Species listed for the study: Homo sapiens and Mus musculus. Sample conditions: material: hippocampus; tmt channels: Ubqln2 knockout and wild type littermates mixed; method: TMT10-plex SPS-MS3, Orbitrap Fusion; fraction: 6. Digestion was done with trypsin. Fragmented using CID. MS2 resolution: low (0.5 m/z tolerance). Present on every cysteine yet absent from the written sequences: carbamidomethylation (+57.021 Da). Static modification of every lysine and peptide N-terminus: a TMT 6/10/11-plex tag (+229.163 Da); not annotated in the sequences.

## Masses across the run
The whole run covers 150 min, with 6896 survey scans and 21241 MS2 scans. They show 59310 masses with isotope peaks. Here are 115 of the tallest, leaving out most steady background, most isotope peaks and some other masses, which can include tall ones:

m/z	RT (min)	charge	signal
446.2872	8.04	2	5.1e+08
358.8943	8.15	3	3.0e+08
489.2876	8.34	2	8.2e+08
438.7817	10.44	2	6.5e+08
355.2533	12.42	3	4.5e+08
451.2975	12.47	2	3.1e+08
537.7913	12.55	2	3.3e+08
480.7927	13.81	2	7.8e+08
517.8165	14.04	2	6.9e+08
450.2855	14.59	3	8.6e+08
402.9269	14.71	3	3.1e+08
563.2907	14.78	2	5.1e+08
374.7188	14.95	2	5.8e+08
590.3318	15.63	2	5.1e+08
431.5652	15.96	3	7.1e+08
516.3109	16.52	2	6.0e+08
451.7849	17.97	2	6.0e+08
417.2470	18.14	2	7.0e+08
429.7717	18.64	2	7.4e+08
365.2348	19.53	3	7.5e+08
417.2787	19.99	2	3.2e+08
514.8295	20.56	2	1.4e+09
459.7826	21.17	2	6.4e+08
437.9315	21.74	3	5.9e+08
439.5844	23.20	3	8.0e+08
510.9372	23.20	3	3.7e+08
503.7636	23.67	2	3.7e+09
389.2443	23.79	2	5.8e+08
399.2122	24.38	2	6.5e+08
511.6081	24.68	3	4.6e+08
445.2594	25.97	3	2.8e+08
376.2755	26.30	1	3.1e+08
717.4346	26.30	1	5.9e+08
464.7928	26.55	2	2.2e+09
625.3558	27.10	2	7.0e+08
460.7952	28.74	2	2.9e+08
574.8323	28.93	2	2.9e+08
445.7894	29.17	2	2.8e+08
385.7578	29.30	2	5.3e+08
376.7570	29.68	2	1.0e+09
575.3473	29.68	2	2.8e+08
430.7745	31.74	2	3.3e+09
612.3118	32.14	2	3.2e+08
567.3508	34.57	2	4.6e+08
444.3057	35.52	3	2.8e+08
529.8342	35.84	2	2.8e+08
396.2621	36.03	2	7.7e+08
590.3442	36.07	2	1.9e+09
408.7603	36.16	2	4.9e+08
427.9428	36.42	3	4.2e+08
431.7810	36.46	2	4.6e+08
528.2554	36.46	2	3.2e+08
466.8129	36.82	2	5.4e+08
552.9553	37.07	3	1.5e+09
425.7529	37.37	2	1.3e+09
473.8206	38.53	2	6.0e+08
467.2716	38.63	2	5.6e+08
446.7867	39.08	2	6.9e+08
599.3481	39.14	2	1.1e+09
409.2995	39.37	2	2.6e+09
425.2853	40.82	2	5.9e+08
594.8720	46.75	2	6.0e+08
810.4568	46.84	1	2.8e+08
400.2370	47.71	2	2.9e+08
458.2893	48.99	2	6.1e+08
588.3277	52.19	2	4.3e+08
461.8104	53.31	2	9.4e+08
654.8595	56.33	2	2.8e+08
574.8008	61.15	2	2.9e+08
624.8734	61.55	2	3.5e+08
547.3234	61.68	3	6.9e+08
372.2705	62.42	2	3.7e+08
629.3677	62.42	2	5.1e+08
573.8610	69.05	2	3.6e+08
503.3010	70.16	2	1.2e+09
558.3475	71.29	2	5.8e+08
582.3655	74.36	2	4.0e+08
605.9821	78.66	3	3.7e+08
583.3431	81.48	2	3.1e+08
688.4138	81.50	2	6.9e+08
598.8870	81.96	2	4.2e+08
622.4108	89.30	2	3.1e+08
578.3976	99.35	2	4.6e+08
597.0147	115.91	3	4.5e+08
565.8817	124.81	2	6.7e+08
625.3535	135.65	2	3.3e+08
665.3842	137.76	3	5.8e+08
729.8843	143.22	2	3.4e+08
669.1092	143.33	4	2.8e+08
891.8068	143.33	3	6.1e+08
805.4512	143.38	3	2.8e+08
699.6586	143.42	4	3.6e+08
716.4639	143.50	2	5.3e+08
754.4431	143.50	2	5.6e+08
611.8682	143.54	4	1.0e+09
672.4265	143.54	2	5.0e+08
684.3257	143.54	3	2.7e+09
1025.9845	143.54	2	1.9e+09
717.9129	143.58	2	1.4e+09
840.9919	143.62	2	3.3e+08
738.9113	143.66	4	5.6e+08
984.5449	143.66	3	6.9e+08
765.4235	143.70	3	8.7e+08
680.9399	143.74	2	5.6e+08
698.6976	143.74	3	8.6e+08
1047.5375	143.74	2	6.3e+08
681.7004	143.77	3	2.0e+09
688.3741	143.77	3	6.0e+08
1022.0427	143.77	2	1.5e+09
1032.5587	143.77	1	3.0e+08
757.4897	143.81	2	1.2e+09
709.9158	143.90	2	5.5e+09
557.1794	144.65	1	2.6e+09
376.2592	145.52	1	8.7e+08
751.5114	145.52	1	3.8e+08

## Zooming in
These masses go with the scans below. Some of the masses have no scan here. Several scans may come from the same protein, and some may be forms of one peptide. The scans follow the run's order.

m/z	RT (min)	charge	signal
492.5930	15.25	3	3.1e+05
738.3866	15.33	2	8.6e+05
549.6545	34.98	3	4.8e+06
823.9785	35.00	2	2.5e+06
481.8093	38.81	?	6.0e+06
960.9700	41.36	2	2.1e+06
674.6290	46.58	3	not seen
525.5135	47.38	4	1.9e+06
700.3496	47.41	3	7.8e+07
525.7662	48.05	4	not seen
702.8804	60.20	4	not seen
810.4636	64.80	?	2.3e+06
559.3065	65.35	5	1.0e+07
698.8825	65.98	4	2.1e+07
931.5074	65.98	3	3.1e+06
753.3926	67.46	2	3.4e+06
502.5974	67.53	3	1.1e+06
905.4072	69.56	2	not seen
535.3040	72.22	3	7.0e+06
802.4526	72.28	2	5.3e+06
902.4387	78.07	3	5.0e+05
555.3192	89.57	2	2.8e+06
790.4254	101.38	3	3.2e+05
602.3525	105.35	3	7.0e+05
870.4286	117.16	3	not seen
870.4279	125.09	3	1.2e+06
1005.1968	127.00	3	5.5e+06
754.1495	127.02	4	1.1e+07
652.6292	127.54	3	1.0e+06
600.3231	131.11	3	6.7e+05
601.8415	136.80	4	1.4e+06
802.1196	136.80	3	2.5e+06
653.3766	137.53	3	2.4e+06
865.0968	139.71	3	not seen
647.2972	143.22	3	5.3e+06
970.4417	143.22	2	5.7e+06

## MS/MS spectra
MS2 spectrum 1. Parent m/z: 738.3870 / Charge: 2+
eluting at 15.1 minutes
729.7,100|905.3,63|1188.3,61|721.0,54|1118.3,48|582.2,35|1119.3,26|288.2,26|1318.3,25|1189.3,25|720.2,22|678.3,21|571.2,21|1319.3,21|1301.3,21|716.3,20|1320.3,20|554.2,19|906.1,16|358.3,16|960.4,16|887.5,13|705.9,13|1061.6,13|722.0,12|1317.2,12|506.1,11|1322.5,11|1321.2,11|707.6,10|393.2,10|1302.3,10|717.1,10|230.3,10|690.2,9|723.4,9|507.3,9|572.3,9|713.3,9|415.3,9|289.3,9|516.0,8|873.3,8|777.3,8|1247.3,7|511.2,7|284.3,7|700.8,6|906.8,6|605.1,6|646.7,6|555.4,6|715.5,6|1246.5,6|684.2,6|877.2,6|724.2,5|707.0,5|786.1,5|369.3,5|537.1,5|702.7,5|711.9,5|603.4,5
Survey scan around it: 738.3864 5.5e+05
Putative IDs:
#1 QGTSSSQPGELR [near certain, 99%]
What each peak is:
m/z 288.2: y2+
m/z 358.3: b1+
m/z 415.3: b2+
m/z 516.0: b3+
m/z 554.2: y5-NH3+
m/z 555.4: y5-NH3+ isotope
m/z 571.2: y5+
m/z 572.3: y5+ isotope
m/z 603.4: b4+
m/z 690.2: b5+
m/z 729.7: parent-H2O++
m/z 777.3: b6+
m/z 786.1: y7+
m/z 873.3: y8+
m/z 905.3: b7+
m/z 960.4: y9+
m/z 1061.6: y10+
m/z 1118.3: y11+
m/z 1119.3: y11+ isotope
m/z 1188.3: b10+
m/z 1189.3: b10+ isotope

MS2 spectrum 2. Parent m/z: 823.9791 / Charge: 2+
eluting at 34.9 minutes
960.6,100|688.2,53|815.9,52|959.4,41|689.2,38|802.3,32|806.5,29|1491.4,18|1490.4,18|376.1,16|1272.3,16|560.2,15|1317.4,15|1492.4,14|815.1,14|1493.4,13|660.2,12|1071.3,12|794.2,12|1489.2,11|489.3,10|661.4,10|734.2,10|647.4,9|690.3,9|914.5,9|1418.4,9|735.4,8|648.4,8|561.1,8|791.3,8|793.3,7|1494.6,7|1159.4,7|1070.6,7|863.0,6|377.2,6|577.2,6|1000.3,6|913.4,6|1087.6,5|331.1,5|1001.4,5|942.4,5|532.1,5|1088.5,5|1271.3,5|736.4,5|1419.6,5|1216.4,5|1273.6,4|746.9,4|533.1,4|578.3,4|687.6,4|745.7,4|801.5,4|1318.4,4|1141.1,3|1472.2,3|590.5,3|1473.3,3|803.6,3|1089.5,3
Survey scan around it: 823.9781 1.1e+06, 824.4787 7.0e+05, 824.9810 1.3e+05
Putative IDs:
#1 TTQQPQSGTLK [near certain, 99%]
What each peak is:
m/z 331.1: b1+
m/z 376.1: y1+
m/z 377.2: y1+ isotope
m/z 489.3: y2+
m/z 532.1: a3+
m/z 560.2: b3+
m/z 647.4: y4+
m/z 660.2: a4+
m/z 688.2: b4+
m/z 734.2: y5+
m/z 815.1: parent-H2O++
m/z 815.9: parent-NH3++
m/z 913.4: b6+
m/z 942.4: y7-NH3+
m/z 959.4: y7+
m/z 1000.3: b7+
m/z 1070.6: y8-NH3+
m/z 1087.6: y8+
m/z 1088.5: y8+ isotope

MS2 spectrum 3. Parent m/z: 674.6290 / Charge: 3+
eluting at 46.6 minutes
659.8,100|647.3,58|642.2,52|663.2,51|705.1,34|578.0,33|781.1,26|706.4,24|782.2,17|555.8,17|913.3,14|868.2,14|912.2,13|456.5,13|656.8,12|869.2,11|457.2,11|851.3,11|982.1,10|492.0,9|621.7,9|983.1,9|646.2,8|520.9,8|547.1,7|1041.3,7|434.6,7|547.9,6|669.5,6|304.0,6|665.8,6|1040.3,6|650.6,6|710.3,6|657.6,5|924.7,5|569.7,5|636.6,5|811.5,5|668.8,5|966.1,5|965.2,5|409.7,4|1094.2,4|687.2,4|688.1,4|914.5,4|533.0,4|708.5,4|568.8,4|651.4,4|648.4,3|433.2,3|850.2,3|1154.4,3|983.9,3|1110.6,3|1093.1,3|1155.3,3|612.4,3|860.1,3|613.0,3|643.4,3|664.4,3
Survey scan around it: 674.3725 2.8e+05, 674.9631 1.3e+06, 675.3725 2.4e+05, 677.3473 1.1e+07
Putative IDs:
#1 TYTDAMQNYN(deam)GNDER [likely, 75%]
#2 TYTDAMQNYNGN(deam)DER [long shot, 15%]
The fragments leave the site open.
What each peak is under the best match:
m/z 304.0: y2+
m/z 434.6: y7++
m/z 456.5: b6++
m/z 492.0: y8++
m/z 520.9: b7++
m/z 533.0: y4+
m/z 555.8: y9++
m/z 578.0: b8++
m/z 621.7: y10++
m/z 656.8: y11++
m/z 659.8: b9++
m/z 687.2: y6-H2O+
m/z 705.1: y6+
m/z 710.3: b4+
m/z 781.1: b5+
m/z 782.2: b5+ isotope
m/z 868.2: y7+
m/z 912.2: b6+
m/z 982.1: y8+
m/z 1040.3: b7+
m/z 1154.4: b8+
m/z 1155.3: b8+ isotope

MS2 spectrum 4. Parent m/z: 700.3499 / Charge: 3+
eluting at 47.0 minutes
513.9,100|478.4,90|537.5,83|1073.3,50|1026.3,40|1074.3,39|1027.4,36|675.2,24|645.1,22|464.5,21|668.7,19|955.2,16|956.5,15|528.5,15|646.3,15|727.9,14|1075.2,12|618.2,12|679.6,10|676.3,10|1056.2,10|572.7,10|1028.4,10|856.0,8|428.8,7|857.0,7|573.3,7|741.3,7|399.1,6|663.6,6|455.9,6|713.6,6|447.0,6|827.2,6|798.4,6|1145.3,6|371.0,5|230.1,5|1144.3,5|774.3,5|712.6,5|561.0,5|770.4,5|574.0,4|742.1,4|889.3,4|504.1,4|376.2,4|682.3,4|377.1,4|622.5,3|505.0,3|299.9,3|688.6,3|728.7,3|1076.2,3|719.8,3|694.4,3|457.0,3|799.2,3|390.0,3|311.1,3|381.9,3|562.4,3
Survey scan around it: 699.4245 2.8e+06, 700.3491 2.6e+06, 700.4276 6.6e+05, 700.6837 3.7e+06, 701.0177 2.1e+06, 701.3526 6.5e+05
Putative IDs:
#1 TDGAAPNVAPSDVGGGGGTNR [near certain, 99%]
What each peak is:
m/z 390.0: y3+
m/z 447.0: y4+
m/z 478.4: b8++
m/z 504.1: y5+
m/z 513.9: b9++
m/z 528.5: y12-NH3++ or y12-H2O++
m/z 537.5: y12++
m/z 561.0: y6+
m/z 562.4: b10++
m/z 572.7: y13++
m/z 574.0: b4+
m/z 618.2: y7+
m/z 645.1: b5+
m/z 675.2: y8+
m/z 676.3: y8+ isotope
m/z 679.6: y15++
m/z 727.9: y16++
m/z 741.3: b14++
m/z 774.3: y9+
m/z 889.3: y10+
m/z 955.2: b8+
m/z 1026.3: b9+
m/z 1056.2: y12-NH3+
m/z 1073.3: y12+
m/z 1074.3: y12+ isotope
m/z 1144.3: y13+

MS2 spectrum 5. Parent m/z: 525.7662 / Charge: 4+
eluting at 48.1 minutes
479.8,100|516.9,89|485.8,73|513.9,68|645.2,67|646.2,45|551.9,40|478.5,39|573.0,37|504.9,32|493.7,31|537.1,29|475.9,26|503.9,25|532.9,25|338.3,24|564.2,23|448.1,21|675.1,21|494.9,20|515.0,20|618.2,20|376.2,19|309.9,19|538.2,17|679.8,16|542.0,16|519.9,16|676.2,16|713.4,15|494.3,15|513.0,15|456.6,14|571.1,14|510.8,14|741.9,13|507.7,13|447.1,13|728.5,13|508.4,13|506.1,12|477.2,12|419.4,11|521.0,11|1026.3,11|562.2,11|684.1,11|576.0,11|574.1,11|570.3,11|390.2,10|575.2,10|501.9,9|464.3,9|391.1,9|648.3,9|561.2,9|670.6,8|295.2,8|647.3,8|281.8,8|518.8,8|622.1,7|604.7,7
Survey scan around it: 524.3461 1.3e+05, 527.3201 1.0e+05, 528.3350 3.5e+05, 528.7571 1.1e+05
Putative IDs:
#1 TDGAAPNVAPSDVGGGGGTNR selected as M+1 [near certain, 99%]
What each peak is:
m/z 390.2: y3+
m/z 447.1: y4+
m/z 503.9: y5+
m/z 537.1: y12++
m/z 561.2: y6+
m/z 562.2: b10++
m/z 573.0: y13++
m/z 618.2: y7+
m/z 622.1: y14++
m/z 645.2: b5+
m/z 675.1: y8+
m/z 1026.3: b9+

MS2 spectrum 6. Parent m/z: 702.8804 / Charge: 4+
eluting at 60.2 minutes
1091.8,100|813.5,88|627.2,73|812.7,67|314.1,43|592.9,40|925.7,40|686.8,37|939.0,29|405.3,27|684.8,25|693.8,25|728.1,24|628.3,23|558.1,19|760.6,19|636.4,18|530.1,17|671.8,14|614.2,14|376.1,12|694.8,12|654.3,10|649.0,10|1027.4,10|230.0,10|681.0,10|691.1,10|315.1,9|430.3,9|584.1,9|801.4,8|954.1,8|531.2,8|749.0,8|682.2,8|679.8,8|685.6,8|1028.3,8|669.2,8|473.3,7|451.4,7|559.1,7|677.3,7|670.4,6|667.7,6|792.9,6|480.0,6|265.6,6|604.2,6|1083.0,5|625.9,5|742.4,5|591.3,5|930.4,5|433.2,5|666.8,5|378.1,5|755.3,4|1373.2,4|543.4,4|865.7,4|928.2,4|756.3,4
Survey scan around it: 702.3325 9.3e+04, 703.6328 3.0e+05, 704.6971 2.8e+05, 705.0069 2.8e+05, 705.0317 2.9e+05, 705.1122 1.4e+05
Putative IDs:
#1 TPPQRPPPQGGPGQPQGM(ox)QPPGK [near certain, 99%]
What each peak is:
m/z 265.6: y3++
m/z 314.1: y4++
m/z 376.1: y1+
m/z 378.1: y5++
m/z 405.3: b5++
m/z 433.2: y2+
m/z 480.0: y7++
m/z 530.1: y3+
m/z 592.9: y9++
m/z 627.2: y4+
m/z 628.3: y4+ isotope
m/z 671.8: b11++
m/z 749.0: b13++
m/z 755.3: y5+
m/z 812.7: b14++
m/z 925.7: b16++
m/z 954.1: b17++
m/z 1027.4: b18++
m/z 1091.8: b19++

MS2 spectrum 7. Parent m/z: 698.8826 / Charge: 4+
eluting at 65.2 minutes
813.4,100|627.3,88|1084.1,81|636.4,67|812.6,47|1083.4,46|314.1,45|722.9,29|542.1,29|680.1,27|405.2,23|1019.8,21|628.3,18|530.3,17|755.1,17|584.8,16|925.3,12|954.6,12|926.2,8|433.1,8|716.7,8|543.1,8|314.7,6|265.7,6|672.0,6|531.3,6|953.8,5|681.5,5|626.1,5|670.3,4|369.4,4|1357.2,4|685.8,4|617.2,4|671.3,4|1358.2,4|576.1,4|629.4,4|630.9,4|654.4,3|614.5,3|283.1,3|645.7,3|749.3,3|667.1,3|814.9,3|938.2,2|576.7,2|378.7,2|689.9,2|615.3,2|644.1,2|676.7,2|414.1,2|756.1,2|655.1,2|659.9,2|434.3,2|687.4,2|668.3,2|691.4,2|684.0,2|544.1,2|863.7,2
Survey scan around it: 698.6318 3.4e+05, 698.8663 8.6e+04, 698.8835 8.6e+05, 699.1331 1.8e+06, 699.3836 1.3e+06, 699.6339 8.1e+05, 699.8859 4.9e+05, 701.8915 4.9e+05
Relative to scan 6, the neutral mass is about 15.99 Da lighter. The peaks in common include that scan's b5++, b11++, y2+, y3+, y3++, y4+, y4++ and y5+. Shifted by that mass, divided by the ion's charge: scan 6's b18++ to 1019.8, b19++ to 1083.4, y9++ to 584.8.
Putative IDs:
#1 TPPQRPPPQGGPGQPQGMQPPGK [near certain, 99%]
What each peak is:
m/z 265.7: y3++
m/z 314.1: y4++
m/z 405.2: b5++
m/z 433.1: y2+
m/z 434.3: y2+ isotope
m/z 530.3: y3+
m/z 531.3: y3+ isotope
m/z 584.8: y9++
m/z 627.3: y4+
m/z 628.3: y4+ isotope
m/z 672.0: b11++
m/z 755.1: y5+
m/z 756.1: y5+ isotope
m/z 813.4: b14++
m/z 925.3: b16++ or y7-H2O+
m/z 1019.8: b18++
m/z 1083.4: b19++

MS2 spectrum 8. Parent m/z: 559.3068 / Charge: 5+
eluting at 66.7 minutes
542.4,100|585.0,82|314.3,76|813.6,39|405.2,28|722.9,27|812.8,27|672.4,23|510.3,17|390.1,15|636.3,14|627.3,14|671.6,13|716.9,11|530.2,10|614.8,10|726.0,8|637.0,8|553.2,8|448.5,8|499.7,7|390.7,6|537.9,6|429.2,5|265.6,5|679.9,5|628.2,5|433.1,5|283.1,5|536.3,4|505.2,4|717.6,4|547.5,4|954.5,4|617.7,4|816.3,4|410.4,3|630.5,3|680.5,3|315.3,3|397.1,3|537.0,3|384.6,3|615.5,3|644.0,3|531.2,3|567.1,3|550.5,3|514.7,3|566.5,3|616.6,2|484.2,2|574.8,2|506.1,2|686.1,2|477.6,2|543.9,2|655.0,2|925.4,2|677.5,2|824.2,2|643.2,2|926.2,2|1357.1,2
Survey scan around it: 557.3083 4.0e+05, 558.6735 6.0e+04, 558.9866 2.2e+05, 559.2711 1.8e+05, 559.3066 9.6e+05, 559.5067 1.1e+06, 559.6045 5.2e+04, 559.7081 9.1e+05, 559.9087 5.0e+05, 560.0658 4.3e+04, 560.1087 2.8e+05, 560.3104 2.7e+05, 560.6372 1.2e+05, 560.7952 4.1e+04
Same neutral mass as scan 7, at another charge, but 2 min later. Recurring here: scan 7's b5++, b11++, y3+, y4+, y4++ and y9++.
Putative IDs:
#1 TPPQRPPPQGGPGQPQGMQPPGK [near certain, 99%]
What each peak is:
m/z 314.3: y4++
m/z 405.2: b5++
m/z 410.4: b2-H2O+
m/z 530.2: y3+
m/z 531.2: y3+ isotope
m/z 536.3: y8++
m/z 585.0: y9++
m/z 614.8: b9++
m/z 627.3: y4+
m/z 628.2: y4+ isotope
m/z 636.3: b4-NH3+
m/z 672.4: b11++
m/z 677.5: y11++
m/z 726.0: y12++
m/z 812.8: b14++

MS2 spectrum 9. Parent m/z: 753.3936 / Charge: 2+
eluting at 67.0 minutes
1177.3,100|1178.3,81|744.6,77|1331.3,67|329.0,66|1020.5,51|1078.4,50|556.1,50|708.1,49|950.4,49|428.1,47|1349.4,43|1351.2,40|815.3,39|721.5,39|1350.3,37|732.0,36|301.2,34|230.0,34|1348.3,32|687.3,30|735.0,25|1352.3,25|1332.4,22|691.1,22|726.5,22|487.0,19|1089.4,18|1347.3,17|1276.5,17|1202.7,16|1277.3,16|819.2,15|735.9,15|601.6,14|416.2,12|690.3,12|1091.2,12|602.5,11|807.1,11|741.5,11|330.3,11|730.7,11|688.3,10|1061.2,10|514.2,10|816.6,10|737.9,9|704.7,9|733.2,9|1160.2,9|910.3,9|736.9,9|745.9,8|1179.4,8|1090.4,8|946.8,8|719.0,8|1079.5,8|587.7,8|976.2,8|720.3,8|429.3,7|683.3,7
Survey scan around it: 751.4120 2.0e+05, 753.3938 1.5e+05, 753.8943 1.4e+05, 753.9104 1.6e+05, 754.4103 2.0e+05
Putative IDs:
#1 VVQMQCNLER [near certain, 99%]
What each peak is:
m/z 301.2: a1+
m/z 329.0: b1+
m/z 428.1: b2+
m/z 429.3: b2+ isotope
m/z 514.2: y4-NH3+
m/z 556.1: b3+
m/z 687.3: b4+
m/z 688.3: b4+ isotope
m/z 691.1: y5+
m/z 744.6: parent-H2O++
m/z 815.3: b5+
m/z 819.2: y6+
m/z 950.4: y7+
m/z 1078.4: y8+
m/z 1079.5: y8+ isotope
m/z 1089.4: b7+
m/z 1090.4: b7+ isotope
m/z 1177.3: y9+
m/z 1178.3: y9+ isotope
m/z 1331.3: b9+
m/z 1332.4: b9+ isotope

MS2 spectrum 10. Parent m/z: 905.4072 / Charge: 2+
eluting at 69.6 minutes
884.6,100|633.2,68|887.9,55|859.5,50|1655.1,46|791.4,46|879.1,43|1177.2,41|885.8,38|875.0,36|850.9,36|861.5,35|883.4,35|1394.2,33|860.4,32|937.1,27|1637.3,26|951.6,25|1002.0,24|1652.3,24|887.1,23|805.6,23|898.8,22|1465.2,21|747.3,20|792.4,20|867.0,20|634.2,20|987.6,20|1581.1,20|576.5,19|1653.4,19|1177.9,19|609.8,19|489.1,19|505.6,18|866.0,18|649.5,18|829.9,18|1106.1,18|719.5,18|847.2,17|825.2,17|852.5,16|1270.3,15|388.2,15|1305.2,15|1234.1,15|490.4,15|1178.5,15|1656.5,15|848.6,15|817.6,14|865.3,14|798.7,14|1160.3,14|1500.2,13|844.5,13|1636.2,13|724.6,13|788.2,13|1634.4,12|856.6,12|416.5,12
Putative IDs:
#1 WCTNCPEGACIGR [near certain, 99%]
What each peak is:
m/z 388.2: a1+
m/z 633.2: y6+
m/z 634.2: y6+ isotope
m/z 791.4: b4+
m/z 792.4: b4+ isotope
m/z 859.5: y8+
m/z 860.4: y8+ isotope
m/z 1160.3: b7-NH3+
m/z 1177.2: b7+
m/z 1394.2: y12+

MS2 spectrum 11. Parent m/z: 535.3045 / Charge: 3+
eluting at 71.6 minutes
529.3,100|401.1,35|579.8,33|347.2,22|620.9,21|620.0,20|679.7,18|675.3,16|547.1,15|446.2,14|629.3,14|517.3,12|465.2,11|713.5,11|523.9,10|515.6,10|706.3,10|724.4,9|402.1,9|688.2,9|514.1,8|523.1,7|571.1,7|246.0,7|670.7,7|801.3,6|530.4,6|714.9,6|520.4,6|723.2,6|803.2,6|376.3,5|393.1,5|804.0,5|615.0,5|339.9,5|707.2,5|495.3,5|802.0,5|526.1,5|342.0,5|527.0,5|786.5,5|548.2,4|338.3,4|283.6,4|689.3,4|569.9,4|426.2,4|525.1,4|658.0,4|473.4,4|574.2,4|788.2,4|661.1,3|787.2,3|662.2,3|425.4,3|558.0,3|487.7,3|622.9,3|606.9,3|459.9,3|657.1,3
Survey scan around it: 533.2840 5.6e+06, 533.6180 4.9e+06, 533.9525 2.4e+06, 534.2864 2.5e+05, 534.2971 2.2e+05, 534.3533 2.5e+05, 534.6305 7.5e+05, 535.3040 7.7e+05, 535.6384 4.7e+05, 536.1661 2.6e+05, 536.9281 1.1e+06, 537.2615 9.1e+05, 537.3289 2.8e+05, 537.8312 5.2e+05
Putative IDs:
#1 GSSLGGLQQTVTAR [near certain, 99%]
What each peak is:
m/z 246.0: y2+
m/z 347.2: y3+
m/z 401.1: b7++
m/z 446.2: y4+
m/z 465.2: b8++
m/z 515.6: y10++
m/z 547.1: y5+
m/z 548.2: y5+ isotope
m/z 574.2: b4+
m/z 579.8: b10++
m/z 629.3: b11++
m/z 675.3: y6+
m/z 679.7: b12++
m/z 688.2: b6+
m/z 689.3: b6+ isotope
m/z 706.3: b13-H2O++

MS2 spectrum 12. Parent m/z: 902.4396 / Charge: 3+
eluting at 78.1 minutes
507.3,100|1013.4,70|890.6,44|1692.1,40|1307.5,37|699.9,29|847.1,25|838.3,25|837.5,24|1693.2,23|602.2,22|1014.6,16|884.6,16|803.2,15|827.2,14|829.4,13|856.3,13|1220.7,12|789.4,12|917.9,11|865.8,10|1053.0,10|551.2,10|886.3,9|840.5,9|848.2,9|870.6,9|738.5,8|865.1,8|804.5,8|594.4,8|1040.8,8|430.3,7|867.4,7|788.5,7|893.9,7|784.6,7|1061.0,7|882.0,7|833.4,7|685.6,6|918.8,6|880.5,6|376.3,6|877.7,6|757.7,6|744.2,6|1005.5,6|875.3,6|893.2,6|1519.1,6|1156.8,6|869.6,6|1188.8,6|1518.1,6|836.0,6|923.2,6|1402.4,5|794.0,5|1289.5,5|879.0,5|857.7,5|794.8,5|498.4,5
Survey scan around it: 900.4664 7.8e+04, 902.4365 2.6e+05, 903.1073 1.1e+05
Putative IDs:
#1 SADVDSLSESSPNSSPGPCPEK [very likely, 90%]
What each peak is:
m/z 376.3: y1+
m/z 430.3: y5++
m/z 507.3: y7++
m/z 551.2: y8++
m/z 594.4: y9++
m/z 602.2: y3+ or b4+
m/z 699.9: y11++
m/z 744.2: y4-H2O+
m/z 803.2: b14++
m/z 804.5: b6+
m/z 838.3: b15-H2O++ or b15-NH3++
m/z 847.1: b15++
m/z 1013.4: y7+
m/z 1014.6: y7+ isotope
m/z 1220.7: b10+
m/z 1289.5: b11-H2O+
m/z 1307.5: b11+

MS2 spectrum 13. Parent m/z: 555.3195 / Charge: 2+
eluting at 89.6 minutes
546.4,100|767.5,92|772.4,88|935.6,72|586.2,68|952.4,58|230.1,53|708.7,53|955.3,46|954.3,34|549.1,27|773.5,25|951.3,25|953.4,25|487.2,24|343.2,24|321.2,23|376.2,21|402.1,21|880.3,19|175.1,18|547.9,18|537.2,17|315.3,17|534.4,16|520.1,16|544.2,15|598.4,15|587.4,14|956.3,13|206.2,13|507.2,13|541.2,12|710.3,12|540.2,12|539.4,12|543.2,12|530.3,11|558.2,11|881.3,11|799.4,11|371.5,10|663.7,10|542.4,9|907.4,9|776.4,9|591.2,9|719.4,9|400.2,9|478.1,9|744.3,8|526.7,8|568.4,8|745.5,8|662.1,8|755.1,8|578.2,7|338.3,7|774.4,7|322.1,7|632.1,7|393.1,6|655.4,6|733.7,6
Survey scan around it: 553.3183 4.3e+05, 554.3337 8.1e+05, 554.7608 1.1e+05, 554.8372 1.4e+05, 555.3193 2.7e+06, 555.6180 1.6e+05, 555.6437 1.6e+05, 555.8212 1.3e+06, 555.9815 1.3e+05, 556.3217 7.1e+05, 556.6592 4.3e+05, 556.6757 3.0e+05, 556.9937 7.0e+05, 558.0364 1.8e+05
Putative IDs:
#1 IGSVWYR [near certain, 98%]
What each peak is:
m/z 175.1: y1+
m/z 315.3: a1+
m/z 321.2: y2-NH3+
m/z 338.3: y2+
m/z 343.2: b1+
m/z 400.2: b2+
m/z 487.2: b3+
m/z 507.2: y3-NH3+
m/z 546.4: parent-H2O++
m/z 568.4: b4-H2O+
m/z 586.2: b4+
m/z 587.4: b4+ isotope
m/z 710.3: y5+
m/z 767.5: y6+
m/z 772.4: b5+
m/z 773.5: b5+ isotope
m/z 935.6: b6+

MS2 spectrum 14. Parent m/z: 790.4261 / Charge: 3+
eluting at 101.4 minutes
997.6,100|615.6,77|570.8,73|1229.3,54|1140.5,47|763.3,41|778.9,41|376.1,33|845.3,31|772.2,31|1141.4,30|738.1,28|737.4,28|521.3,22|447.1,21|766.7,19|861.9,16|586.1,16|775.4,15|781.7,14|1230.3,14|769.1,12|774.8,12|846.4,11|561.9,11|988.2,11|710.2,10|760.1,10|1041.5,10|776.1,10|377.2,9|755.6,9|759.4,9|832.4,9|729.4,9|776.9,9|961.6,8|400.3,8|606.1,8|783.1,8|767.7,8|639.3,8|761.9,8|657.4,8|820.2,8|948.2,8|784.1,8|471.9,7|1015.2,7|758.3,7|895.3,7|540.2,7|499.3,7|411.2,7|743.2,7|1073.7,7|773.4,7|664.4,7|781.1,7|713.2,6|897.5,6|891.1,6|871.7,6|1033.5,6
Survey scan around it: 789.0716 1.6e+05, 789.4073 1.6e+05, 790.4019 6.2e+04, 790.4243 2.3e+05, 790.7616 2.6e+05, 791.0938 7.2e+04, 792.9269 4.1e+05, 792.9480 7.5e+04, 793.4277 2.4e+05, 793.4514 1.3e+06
Putative IDs:
#1 EPSSSQPVVPVDVEDQAK [very likely, 90%]
What each peak is:
m/z 376.1: y1+
m/z 377.2: y1+ isotope
m/z 447.1: y2+
m/z 521.3: b8++
m/z 561.9: b9-H2O++
m/z 570.8: b9++
m/z 615.6: y9++
m/z 763.3: y12++
m/z 776.1: b13++
m/z 845.3: b6+
m/z 846.4: b6+ isotope
m/z 997.6: b17++
m/z 1033.5: y7+
m/z 1041.5: b8+
m/z 1140.5: b9+
m/z 1141.4: b9+ isotope

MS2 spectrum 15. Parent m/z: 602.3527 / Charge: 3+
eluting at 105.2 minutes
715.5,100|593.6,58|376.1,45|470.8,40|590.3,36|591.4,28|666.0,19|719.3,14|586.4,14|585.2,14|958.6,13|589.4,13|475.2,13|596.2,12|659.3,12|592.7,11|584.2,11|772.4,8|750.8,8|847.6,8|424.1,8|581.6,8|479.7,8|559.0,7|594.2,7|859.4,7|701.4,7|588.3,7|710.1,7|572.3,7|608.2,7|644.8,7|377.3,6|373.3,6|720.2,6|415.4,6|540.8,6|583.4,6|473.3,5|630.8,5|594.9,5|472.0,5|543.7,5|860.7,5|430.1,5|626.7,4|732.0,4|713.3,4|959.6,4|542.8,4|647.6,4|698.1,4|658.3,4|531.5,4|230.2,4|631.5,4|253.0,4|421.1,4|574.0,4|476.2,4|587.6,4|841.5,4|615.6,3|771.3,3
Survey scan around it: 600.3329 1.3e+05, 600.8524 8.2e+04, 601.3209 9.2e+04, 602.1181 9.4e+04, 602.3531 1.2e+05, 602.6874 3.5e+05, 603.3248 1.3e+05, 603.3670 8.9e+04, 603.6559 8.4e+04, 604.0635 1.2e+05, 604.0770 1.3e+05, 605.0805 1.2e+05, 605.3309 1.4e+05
Putative IDs:
#1 TLSQLSVQEDVK [near certain, 99%]
What each peak is:
m/z 376.1: y1+
m/z 470.8: b7-H2O++
m/z 475.2: y2+
m/z 476.2: y2+ isotope
m/z 572.3: y3-H2O+
m/z 590.3: y3+
m/z 659.3: b4+
m/z 666.0: b10++
m/z 715.5: b11++
m/z 719.3: y4+
m/z 720.2: y4+ isotope
m/z 772.4: b5+
m/z 859.4: b6+
m/z 958.6: b7+
m/z 959.6: b7+ isotope

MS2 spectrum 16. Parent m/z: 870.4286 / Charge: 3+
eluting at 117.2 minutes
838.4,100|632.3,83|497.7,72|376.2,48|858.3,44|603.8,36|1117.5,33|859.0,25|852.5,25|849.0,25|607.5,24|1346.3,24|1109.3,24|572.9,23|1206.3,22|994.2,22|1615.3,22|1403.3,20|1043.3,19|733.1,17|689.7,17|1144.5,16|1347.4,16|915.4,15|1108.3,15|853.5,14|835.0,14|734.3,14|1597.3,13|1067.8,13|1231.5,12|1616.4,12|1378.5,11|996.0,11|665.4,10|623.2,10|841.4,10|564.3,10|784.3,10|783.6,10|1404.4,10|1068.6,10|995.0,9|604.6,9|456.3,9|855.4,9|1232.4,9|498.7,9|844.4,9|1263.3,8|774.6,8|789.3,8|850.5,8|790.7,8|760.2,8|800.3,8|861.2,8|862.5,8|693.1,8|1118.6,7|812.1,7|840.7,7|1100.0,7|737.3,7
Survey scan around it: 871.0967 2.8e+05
Putative IDs:
#1 LLMQAEQTSDGPDPCDM(ox)VK [near certain, 99%]
What each peak is:
m/z 376.2: y1+
m/z 456.3: b2+
m/z 497.7: y6++
m/z 603.8: y8++
m/z 623.2: y9-H2O++
m/z 632.3: y9++
m/z 689.7: y10++
m/z 693.1: b11-H2O++
m/z 733.1: y11++
m/z 737.3: y4+
m/z 774.6: y12-H2O++
m/z 783.6: y12++
m/z 915.4: b6+
m/z 994.2: y6+
m/z 1043.3: b7+
m/z 1067.8: b17++
m/z 1108.3: b18-H2O++
m/z 1109.3: y7+
m/z 1117.5: b18++
m/z 1144.5: b8+
m/z 1206.3: y8+
m/z 1231.5: b9+
m/z 1232.4: b9+ isotope
m/z 1263.3: y9+
m/z 1346.3: b10+
m/z 1347.4: b10+ isotope
m/z 1378.5: y10+
m/z 1403.3: b11+
m/z 1404.4: b11+ isotope

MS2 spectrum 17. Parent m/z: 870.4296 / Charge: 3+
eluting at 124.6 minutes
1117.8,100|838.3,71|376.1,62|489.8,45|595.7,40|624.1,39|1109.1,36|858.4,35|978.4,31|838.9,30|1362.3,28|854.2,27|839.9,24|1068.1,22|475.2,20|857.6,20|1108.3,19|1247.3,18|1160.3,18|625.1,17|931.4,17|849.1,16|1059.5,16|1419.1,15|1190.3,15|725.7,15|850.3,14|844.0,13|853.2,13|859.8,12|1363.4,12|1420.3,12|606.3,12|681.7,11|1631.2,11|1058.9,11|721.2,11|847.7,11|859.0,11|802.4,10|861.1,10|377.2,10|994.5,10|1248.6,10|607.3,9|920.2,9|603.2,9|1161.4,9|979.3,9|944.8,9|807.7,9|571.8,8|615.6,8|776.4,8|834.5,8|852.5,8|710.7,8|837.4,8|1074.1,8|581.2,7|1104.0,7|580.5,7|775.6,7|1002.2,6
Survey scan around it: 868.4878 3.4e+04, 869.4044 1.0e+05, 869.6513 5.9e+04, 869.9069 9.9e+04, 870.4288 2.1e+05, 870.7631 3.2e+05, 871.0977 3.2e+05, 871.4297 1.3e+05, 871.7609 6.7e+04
Putative IDs:
#1 LLM(ox)QAEQTSDGPDPCDMVK [near certain, 99%]
What each peak is:
m/z 376.1: y1+
m/z 377.2: y1+ isotope
m/z 475.2: y2+
m/z 489.8: y6++
m/z 580.5: b8++
m/z 595.7: y8++
m/z 603.2: b3+
m/z 606.3: y3+
m/z 624.1: y9++ or b9++
m/z 681.7: y10++ or b10++
m/z 710.7: b11++
m/z 721.2: y4+
m/z 725.7: y11++
m/z 775.6: y12++
m/z 944.8: b15++
m/z 978.4: y6+
m/z 979.3: y6+ isotope
m/z 1002.2: b16++
m/z 1058.9: b17-H2O++
m/z 1059.5: b7+
m/z 1068.1: b17++ or y17-H2O++
m/z 1108.3: b18-H2O++
m/z 1117.8: b18++
m/z 1160.3: b8+
m/z 1161.4: b8+ isotope
m/z 1190.3: y8+
m/z 1247.3: y9+ or b9+
m/z 1362.3: y10+ or b10+

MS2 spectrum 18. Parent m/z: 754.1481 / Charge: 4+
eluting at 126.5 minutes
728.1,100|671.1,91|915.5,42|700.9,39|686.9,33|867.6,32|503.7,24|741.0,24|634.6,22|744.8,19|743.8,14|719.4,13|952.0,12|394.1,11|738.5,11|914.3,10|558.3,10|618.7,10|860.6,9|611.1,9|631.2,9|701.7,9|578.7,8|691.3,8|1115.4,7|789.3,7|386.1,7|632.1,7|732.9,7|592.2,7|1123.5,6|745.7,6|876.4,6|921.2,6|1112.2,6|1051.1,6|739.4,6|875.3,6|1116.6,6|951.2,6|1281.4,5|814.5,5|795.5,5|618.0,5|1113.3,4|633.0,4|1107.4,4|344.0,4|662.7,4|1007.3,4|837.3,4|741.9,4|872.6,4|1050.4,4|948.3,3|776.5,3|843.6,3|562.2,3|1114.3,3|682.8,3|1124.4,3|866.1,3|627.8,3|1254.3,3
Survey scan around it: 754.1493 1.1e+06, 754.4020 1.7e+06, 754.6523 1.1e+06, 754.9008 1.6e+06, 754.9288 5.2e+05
Putative IDs:
#1 RPPPAQAPAPQPAPQPAPTPSVGSSFFS [very likely, 90%]
What each peak is:
m/z 386.1: b1+
m/z 558.3: b9++
m/z 562.2: b3-H2O+
m/z 631.2: y6+
m/z 671.1: b11++
m/z 719.4: b12++
m/z 867.6: b15++
m/z 876.4: b6+
m/z 914.3: y9+
m/z 915.5: b16++
m/z 952.0: b17++
m/z 1050.4: b19++
m/z 1115.4: b9+
m/z 1116.6: b9+ isotope

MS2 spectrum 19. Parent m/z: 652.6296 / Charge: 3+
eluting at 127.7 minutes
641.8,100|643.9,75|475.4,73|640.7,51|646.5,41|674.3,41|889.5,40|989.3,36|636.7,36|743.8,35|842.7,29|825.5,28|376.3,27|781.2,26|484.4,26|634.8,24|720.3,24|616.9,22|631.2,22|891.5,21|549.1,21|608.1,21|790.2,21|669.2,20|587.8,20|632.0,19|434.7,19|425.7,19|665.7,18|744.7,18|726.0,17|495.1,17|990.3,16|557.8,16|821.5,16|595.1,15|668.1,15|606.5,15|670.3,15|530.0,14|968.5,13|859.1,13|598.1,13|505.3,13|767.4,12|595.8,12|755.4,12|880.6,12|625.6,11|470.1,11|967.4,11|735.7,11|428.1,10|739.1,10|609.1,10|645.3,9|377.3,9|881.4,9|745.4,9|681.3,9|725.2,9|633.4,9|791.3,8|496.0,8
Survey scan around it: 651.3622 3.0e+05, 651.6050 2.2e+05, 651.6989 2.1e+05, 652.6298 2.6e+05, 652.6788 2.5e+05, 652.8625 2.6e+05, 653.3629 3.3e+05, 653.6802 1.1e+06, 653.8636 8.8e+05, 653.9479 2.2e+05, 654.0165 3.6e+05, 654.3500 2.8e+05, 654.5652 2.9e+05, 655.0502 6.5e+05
Putative IDs:
#1 LYDVTFENAGM(ox)YQC [very likely, 90%]
What each peak is:
m/z 470.1: y3+
m/z 606.5: b8++
m/z 641.8: b9++
m/z 646.5: parent-H2O+++
m/z 674.3: y5+
m/z 720.3: b4+
m/z 743.8: b11++
m/z 821.5: b5+
m/z 825.5: b12++
m/z 859.1: y7+
m/z 889.5: b13++
m/z 968.5: b6+

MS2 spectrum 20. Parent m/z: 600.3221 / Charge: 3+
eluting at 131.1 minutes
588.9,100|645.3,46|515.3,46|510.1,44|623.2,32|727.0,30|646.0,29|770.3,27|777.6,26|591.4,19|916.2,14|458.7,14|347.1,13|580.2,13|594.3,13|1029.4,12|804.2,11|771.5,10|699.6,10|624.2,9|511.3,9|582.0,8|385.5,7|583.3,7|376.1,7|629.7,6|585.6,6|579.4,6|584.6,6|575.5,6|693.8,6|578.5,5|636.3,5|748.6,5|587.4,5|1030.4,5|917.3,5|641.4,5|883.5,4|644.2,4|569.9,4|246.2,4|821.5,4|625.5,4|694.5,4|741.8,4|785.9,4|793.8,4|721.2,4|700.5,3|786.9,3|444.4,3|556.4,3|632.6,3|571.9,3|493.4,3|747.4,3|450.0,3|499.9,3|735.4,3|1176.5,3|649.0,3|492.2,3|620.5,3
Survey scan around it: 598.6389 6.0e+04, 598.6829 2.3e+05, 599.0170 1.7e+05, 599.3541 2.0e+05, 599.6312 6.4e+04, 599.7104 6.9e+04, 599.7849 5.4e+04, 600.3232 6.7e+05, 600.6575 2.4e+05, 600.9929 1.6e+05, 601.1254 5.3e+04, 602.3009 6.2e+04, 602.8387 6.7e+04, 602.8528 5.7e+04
Putative IDs:
#1 TINDQDLFLYTAR [near certain, 99%]
What each peak is:
m/z 246.2: y2+
m/z 347.1: y3+
m/z 385.5: y6++
m/z 458.7: b6++
m/z 510.1: y4+
m/z 511.3: y4+ isotope
m/z 515.3: b7++
m/z 580.2: b8-H2O++ or b8-NH3++
m/z 588.9: b8++
m/z 594.3: parent-H2O+++
m/z 623.2: y5+
m/z 624.2: y5+ isotope
m/z 645.3: b9++
m/z 727.0: b10++
m/z 770.3: y6+
m/z 771.5: y6+ isotope
m/z 777.6: b11++
m/z 883.5: y7+
m/z 916.2: b6+
m/z 917.3: b6+ isotope
m/z 1029.4: b7+
m/z 1030.4: b7+ isotope
m/z 1176.5: b8+

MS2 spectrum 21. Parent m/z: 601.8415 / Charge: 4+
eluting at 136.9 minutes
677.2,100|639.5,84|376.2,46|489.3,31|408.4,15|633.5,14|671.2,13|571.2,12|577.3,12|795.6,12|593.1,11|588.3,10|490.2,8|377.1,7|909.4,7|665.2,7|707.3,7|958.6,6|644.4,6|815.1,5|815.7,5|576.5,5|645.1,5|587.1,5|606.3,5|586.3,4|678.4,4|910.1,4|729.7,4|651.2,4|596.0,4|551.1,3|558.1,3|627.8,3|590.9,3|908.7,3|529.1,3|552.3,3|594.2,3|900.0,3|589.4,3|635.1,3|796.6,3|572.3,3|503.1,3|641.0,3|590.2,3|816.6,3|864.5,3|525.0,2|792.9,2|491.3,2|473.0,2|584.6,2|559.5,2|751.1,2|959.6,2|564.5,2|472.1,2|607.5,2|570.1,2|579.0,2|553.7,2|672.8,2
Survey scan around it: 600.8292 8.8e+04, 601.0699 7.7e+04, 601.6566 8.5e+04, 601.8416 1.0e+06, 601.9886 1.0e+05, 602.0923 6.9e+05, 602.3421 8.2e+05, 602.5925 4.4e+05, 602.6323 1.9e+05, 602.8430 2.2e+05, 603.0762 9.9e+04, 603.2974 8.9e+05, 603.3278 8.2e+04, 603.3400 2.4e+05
Putative IDs:
#1 VLEPM(ox)PSTAEISTSGAVLK [very likely, 90%]
What each peak is:
m/z 376.2: y1+
m/z 377.1: y1+ isotope
m/z 408.4: b5++
m/z 489.3: y2+
m/z 490.2: y2+ isotope
m/z 571.2: b3+
m/z 572.3: b3+ isotope
m/z 577.3: b9-H2O++
m/z 588.3: y3+
m/z 589.4: y3+ isotope
m/z 795.6: y14++

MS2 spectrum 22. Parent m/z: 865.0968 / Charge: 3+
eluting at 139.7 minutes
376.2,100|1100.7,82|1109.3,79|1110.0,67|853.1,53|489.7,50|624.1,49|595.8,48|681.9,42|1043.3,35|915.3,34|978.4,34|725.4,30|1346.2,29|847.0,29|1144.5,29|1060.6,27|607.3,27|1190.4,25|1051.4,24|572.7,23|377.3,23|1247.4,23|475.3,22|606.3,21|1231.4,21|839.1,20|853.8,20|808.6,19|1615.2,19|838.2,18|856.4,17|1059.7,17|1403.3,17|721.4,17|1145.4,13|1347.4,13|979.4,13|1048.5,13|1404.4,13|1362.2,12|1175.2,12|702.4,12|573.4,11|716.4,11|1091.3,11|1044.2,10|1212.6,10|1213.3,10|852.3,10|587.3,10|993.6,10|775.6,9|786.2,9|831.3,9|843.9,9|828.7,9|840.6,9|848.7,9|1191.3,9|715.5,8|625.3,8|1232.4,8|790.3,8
Against scan 16, this peptide measures about 16.00 Da lighter. Shared peaks include that scan's b6+, b7+, b8+, b9+ and y1+. Moved by the same mass, divided by the ion's charge: that scan's b18++ to 1109.3, y4+ to 721.4, y6+ to 978.4, y6++ to 489.7, y8+ to 1190.4.
Putative IDs:
#1 LLMQAEQTSDGPDPCDMVK [near certain, 99%]
What each peak is:
m/z 376.2: y1+
m/z 377.3: y1+ isotope
m/z 475.3: y2+
m/z 489.7: y6++
m/z 587.3: b3+
m/z 595.8: y8++
m/z 606.3: y3+
m/z 607.3: b9-H2O++
m/z 624.1: y9++
m/z 681.9: y10++
m/z 702.4: b11++
m/z 715.5: b4+
m/z 716.4: y11-H2O++
m/z 721.4: y4+
m/z 725.4: y11++
m/z 775.6: y12++
m/z 786.2: b5+
m/z 808.6: b13++
m/z 915.3: b6+
m/z 978.4: y6+
m/z 979.4: y6+ isotope
m/z 1043.3: b7+
m/z 1044.2: b7+ isotope
m/z 1100.7: b18-H2O++
m/z 1109.3: b18++
m/z 1144.5: b8+
m/z 1145.4: b8+ isotope
m/z 1190.4: y8+
m/z 1191.3: y8+ isotope
m/z 1231.4: b9+
m/z 1232.4: b9+ isotope
m/z 1247.4: y9+

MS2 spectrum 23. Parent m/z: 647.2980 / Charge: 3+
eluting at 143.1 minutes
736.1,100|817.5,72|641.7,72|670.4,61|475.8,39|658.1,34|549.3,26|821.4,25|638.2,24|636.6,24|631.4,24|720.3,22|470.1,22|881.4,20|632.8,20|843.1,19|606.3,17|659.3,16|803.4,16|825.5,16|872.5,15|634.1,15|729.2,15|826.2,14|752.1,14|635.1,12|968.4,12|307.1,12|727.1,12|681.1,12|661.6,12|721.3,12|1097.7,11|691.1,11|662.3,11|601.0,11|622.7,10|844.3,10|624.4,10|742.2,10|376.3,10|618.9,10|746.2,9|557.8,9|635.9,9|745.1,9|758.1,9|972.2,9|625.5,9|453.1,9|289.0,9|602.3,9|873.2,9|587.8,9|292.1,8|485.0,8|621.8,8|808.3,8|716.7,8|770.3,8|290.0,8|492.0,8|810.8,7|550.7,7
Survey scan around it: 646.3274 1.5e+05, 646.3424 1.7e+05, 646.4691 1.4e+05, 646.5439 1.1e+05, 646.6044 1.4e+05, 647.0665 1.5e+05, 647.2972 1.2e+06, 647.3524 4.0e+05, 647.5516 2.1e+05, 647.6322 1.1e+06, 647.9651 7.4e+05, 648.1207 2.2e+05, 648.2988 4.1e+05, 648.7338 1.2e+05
Against scan 19, the neutral mass is about 15.99 Da lighter. Shared peaks include scan 19's b4+, b5+, b6+, b8++ and y3+. Moved by the same mass, divided by the ion's charge: scan 19's b11++ to 736.1, b12++ to 817.5, b13++ to 881.4, y5+ to 658.1, y7+ to 843.1.
Putative IDs:
#1 LYDVTFENAGMYQC [near certain, 99%]
What each peak is:
m/z 289.0: y2-H2O+
m/z 307.1: y2+
m/z 470.1: y3+
m/z 549.3: b7++
m/z 601.0: y4+
m/z 606.3: b8++
m/z 658.1: y5+
m/z 670.4: b10++
m/z 720.3: b4+
m/z 721.3: b4+ isotope
m/z 729.2: y6+
m/z 736.1: b11++
m/z 803.4: b5-H2O+
m/z 808.3: b12-H2O++
m/z 817.5: b12++
m/z 821.4: b5+
m/z 843.1: y7+
m/z 844.3: y7+ isotope
m/z 872.5: b13-H2O++
m/z 881.4: b13++
m/z 968.4: b6+
m/z 972.2: y8+
m/z 1097.7: b7+

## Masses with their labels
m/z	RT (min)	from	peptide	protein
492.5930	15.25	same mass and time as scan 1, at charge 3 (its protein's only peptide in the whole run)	QGTSSSQPGELR	Bltp1 (rests on one peptide)
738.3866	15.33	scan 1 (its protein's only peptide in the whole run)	QGTSSSQPGELR	Bltp1 (rests on one peptide)
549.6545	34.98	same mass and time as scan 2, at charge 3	TTQQPQSGTLK	Syn2
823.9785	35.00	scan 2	TTQQPQSGTLK	Syn2
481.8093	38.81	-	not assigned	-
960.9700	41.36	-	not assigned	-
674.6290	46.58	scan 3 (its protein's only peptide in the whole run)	TYTDAMQNYN(deam)GNDER (site uncertain)	Tspan7 (rests on one peptide)
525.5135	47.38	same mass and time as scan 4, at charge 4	TDGAAPNVAPSDVGGGGGTNR	Cntn1
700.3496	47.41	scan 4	TDGAAPNVAPSDVGGGGGTNR	Cntn1
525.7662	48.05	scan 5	TDGAAPNVAPSDVGGGGGTNR selected as M+1	Cntn1
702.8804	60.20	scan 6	TPPQRPPPQGGPGQPQGM(ox)QPPGK	Syn2
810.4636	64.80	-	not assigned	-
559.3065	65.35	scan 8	TPPQRPPPQGGPGQPQGMQPPGK	Syn2
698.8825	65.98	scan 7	TPPQRPPPQGGPGQPQGMQPPGK	Syn2
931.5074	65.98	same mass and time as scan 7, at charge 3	TPPQRPPPQGGPGQPQGMQPPGK	Syn2
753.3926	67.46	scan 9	VVQMQCNLER	Nrbp2
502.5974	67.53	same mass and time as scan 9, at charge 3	VVQMQCNLER	Nrbp2
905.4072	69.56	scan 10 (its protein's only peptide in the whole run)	WCTNCPEGACIGR	Megf8 (rests on one peptide)
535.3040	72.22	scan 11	GSSLGGLQQTVTAR	Ptprs
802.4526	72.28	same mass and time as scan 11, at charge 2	GSSLGGLQQTVTAR	Ptprs
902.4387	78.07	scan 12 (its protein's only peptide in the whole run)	SADVDSLSESSPNSSPGPCPEK	Enho (rests on one peptide)
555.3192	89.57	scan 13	IGSVWYR	Nrbp2
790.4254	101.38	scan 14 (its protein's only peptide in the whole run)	EPSSSQPVVPVDVEDQAK	Pbxip1 (rests on one peptide)
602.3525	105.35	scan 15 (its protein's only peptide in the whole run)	TLSQLSVQEDVK	Acvr1b (rests on one peptide)
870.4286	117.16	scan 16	LLMQAEQTSDGPDPCDM(ox)VK	Cacna2d1
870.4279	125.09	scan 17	LLM(ox)QAEQTSDGPDPCDMVK	Cacna2d1
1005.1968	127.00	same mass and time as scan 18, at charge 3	RPPPAQAPAPQPAPQPAPTPSVGSSFFS	Syn2
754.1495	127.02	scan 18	RPPPAQAPAPQPAPQPAPTPSVGSSFFS	Syn2
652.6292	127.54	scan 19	LYDVTFENAGM(ox)YQC	Cntn1
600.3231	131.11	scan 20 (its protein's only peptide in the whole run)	TINDQDLFLYTAR	Map3k4 (rests on one peptide)
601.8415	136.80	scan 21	VLEPM(ox)PSTAEISTSGAVLK	Cntn1
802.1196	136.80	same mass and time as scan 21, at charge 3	VLEPM(ox)PSTAEISTSGAVLK	Cntn1
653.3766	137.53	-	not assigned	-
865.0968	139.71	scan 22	LLMQAEQTSDGPDPCDMVK	Cacna2d1
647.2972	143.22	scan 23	LYDVTFENAGMYQC	Cntn1
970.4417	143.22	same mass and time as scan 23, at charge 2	LYDVTFENAGMYQC	Cntn1

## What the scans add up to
- Scans 2, 6, 7, 8 and 18: 3 peptides of Synapsin-2 (Syn2, Q64332). These scans cover residues 59-86, 432-442 and 449-471 of its 586 residues.
- Scans 4, 5, 19, 21 and 23: 3 peptides of Contactin-1 (Cntn1, P12960). These scans cover residues 278-296, 378-391 and 703-723 of its 1020 residues.
- Scans 9 and 13: 2 peptides of Nuclear receptor-binding protein 2 (Nrbp2, Q91V36). These scans cover residues 189-195 and 420-429 of its 499 residues.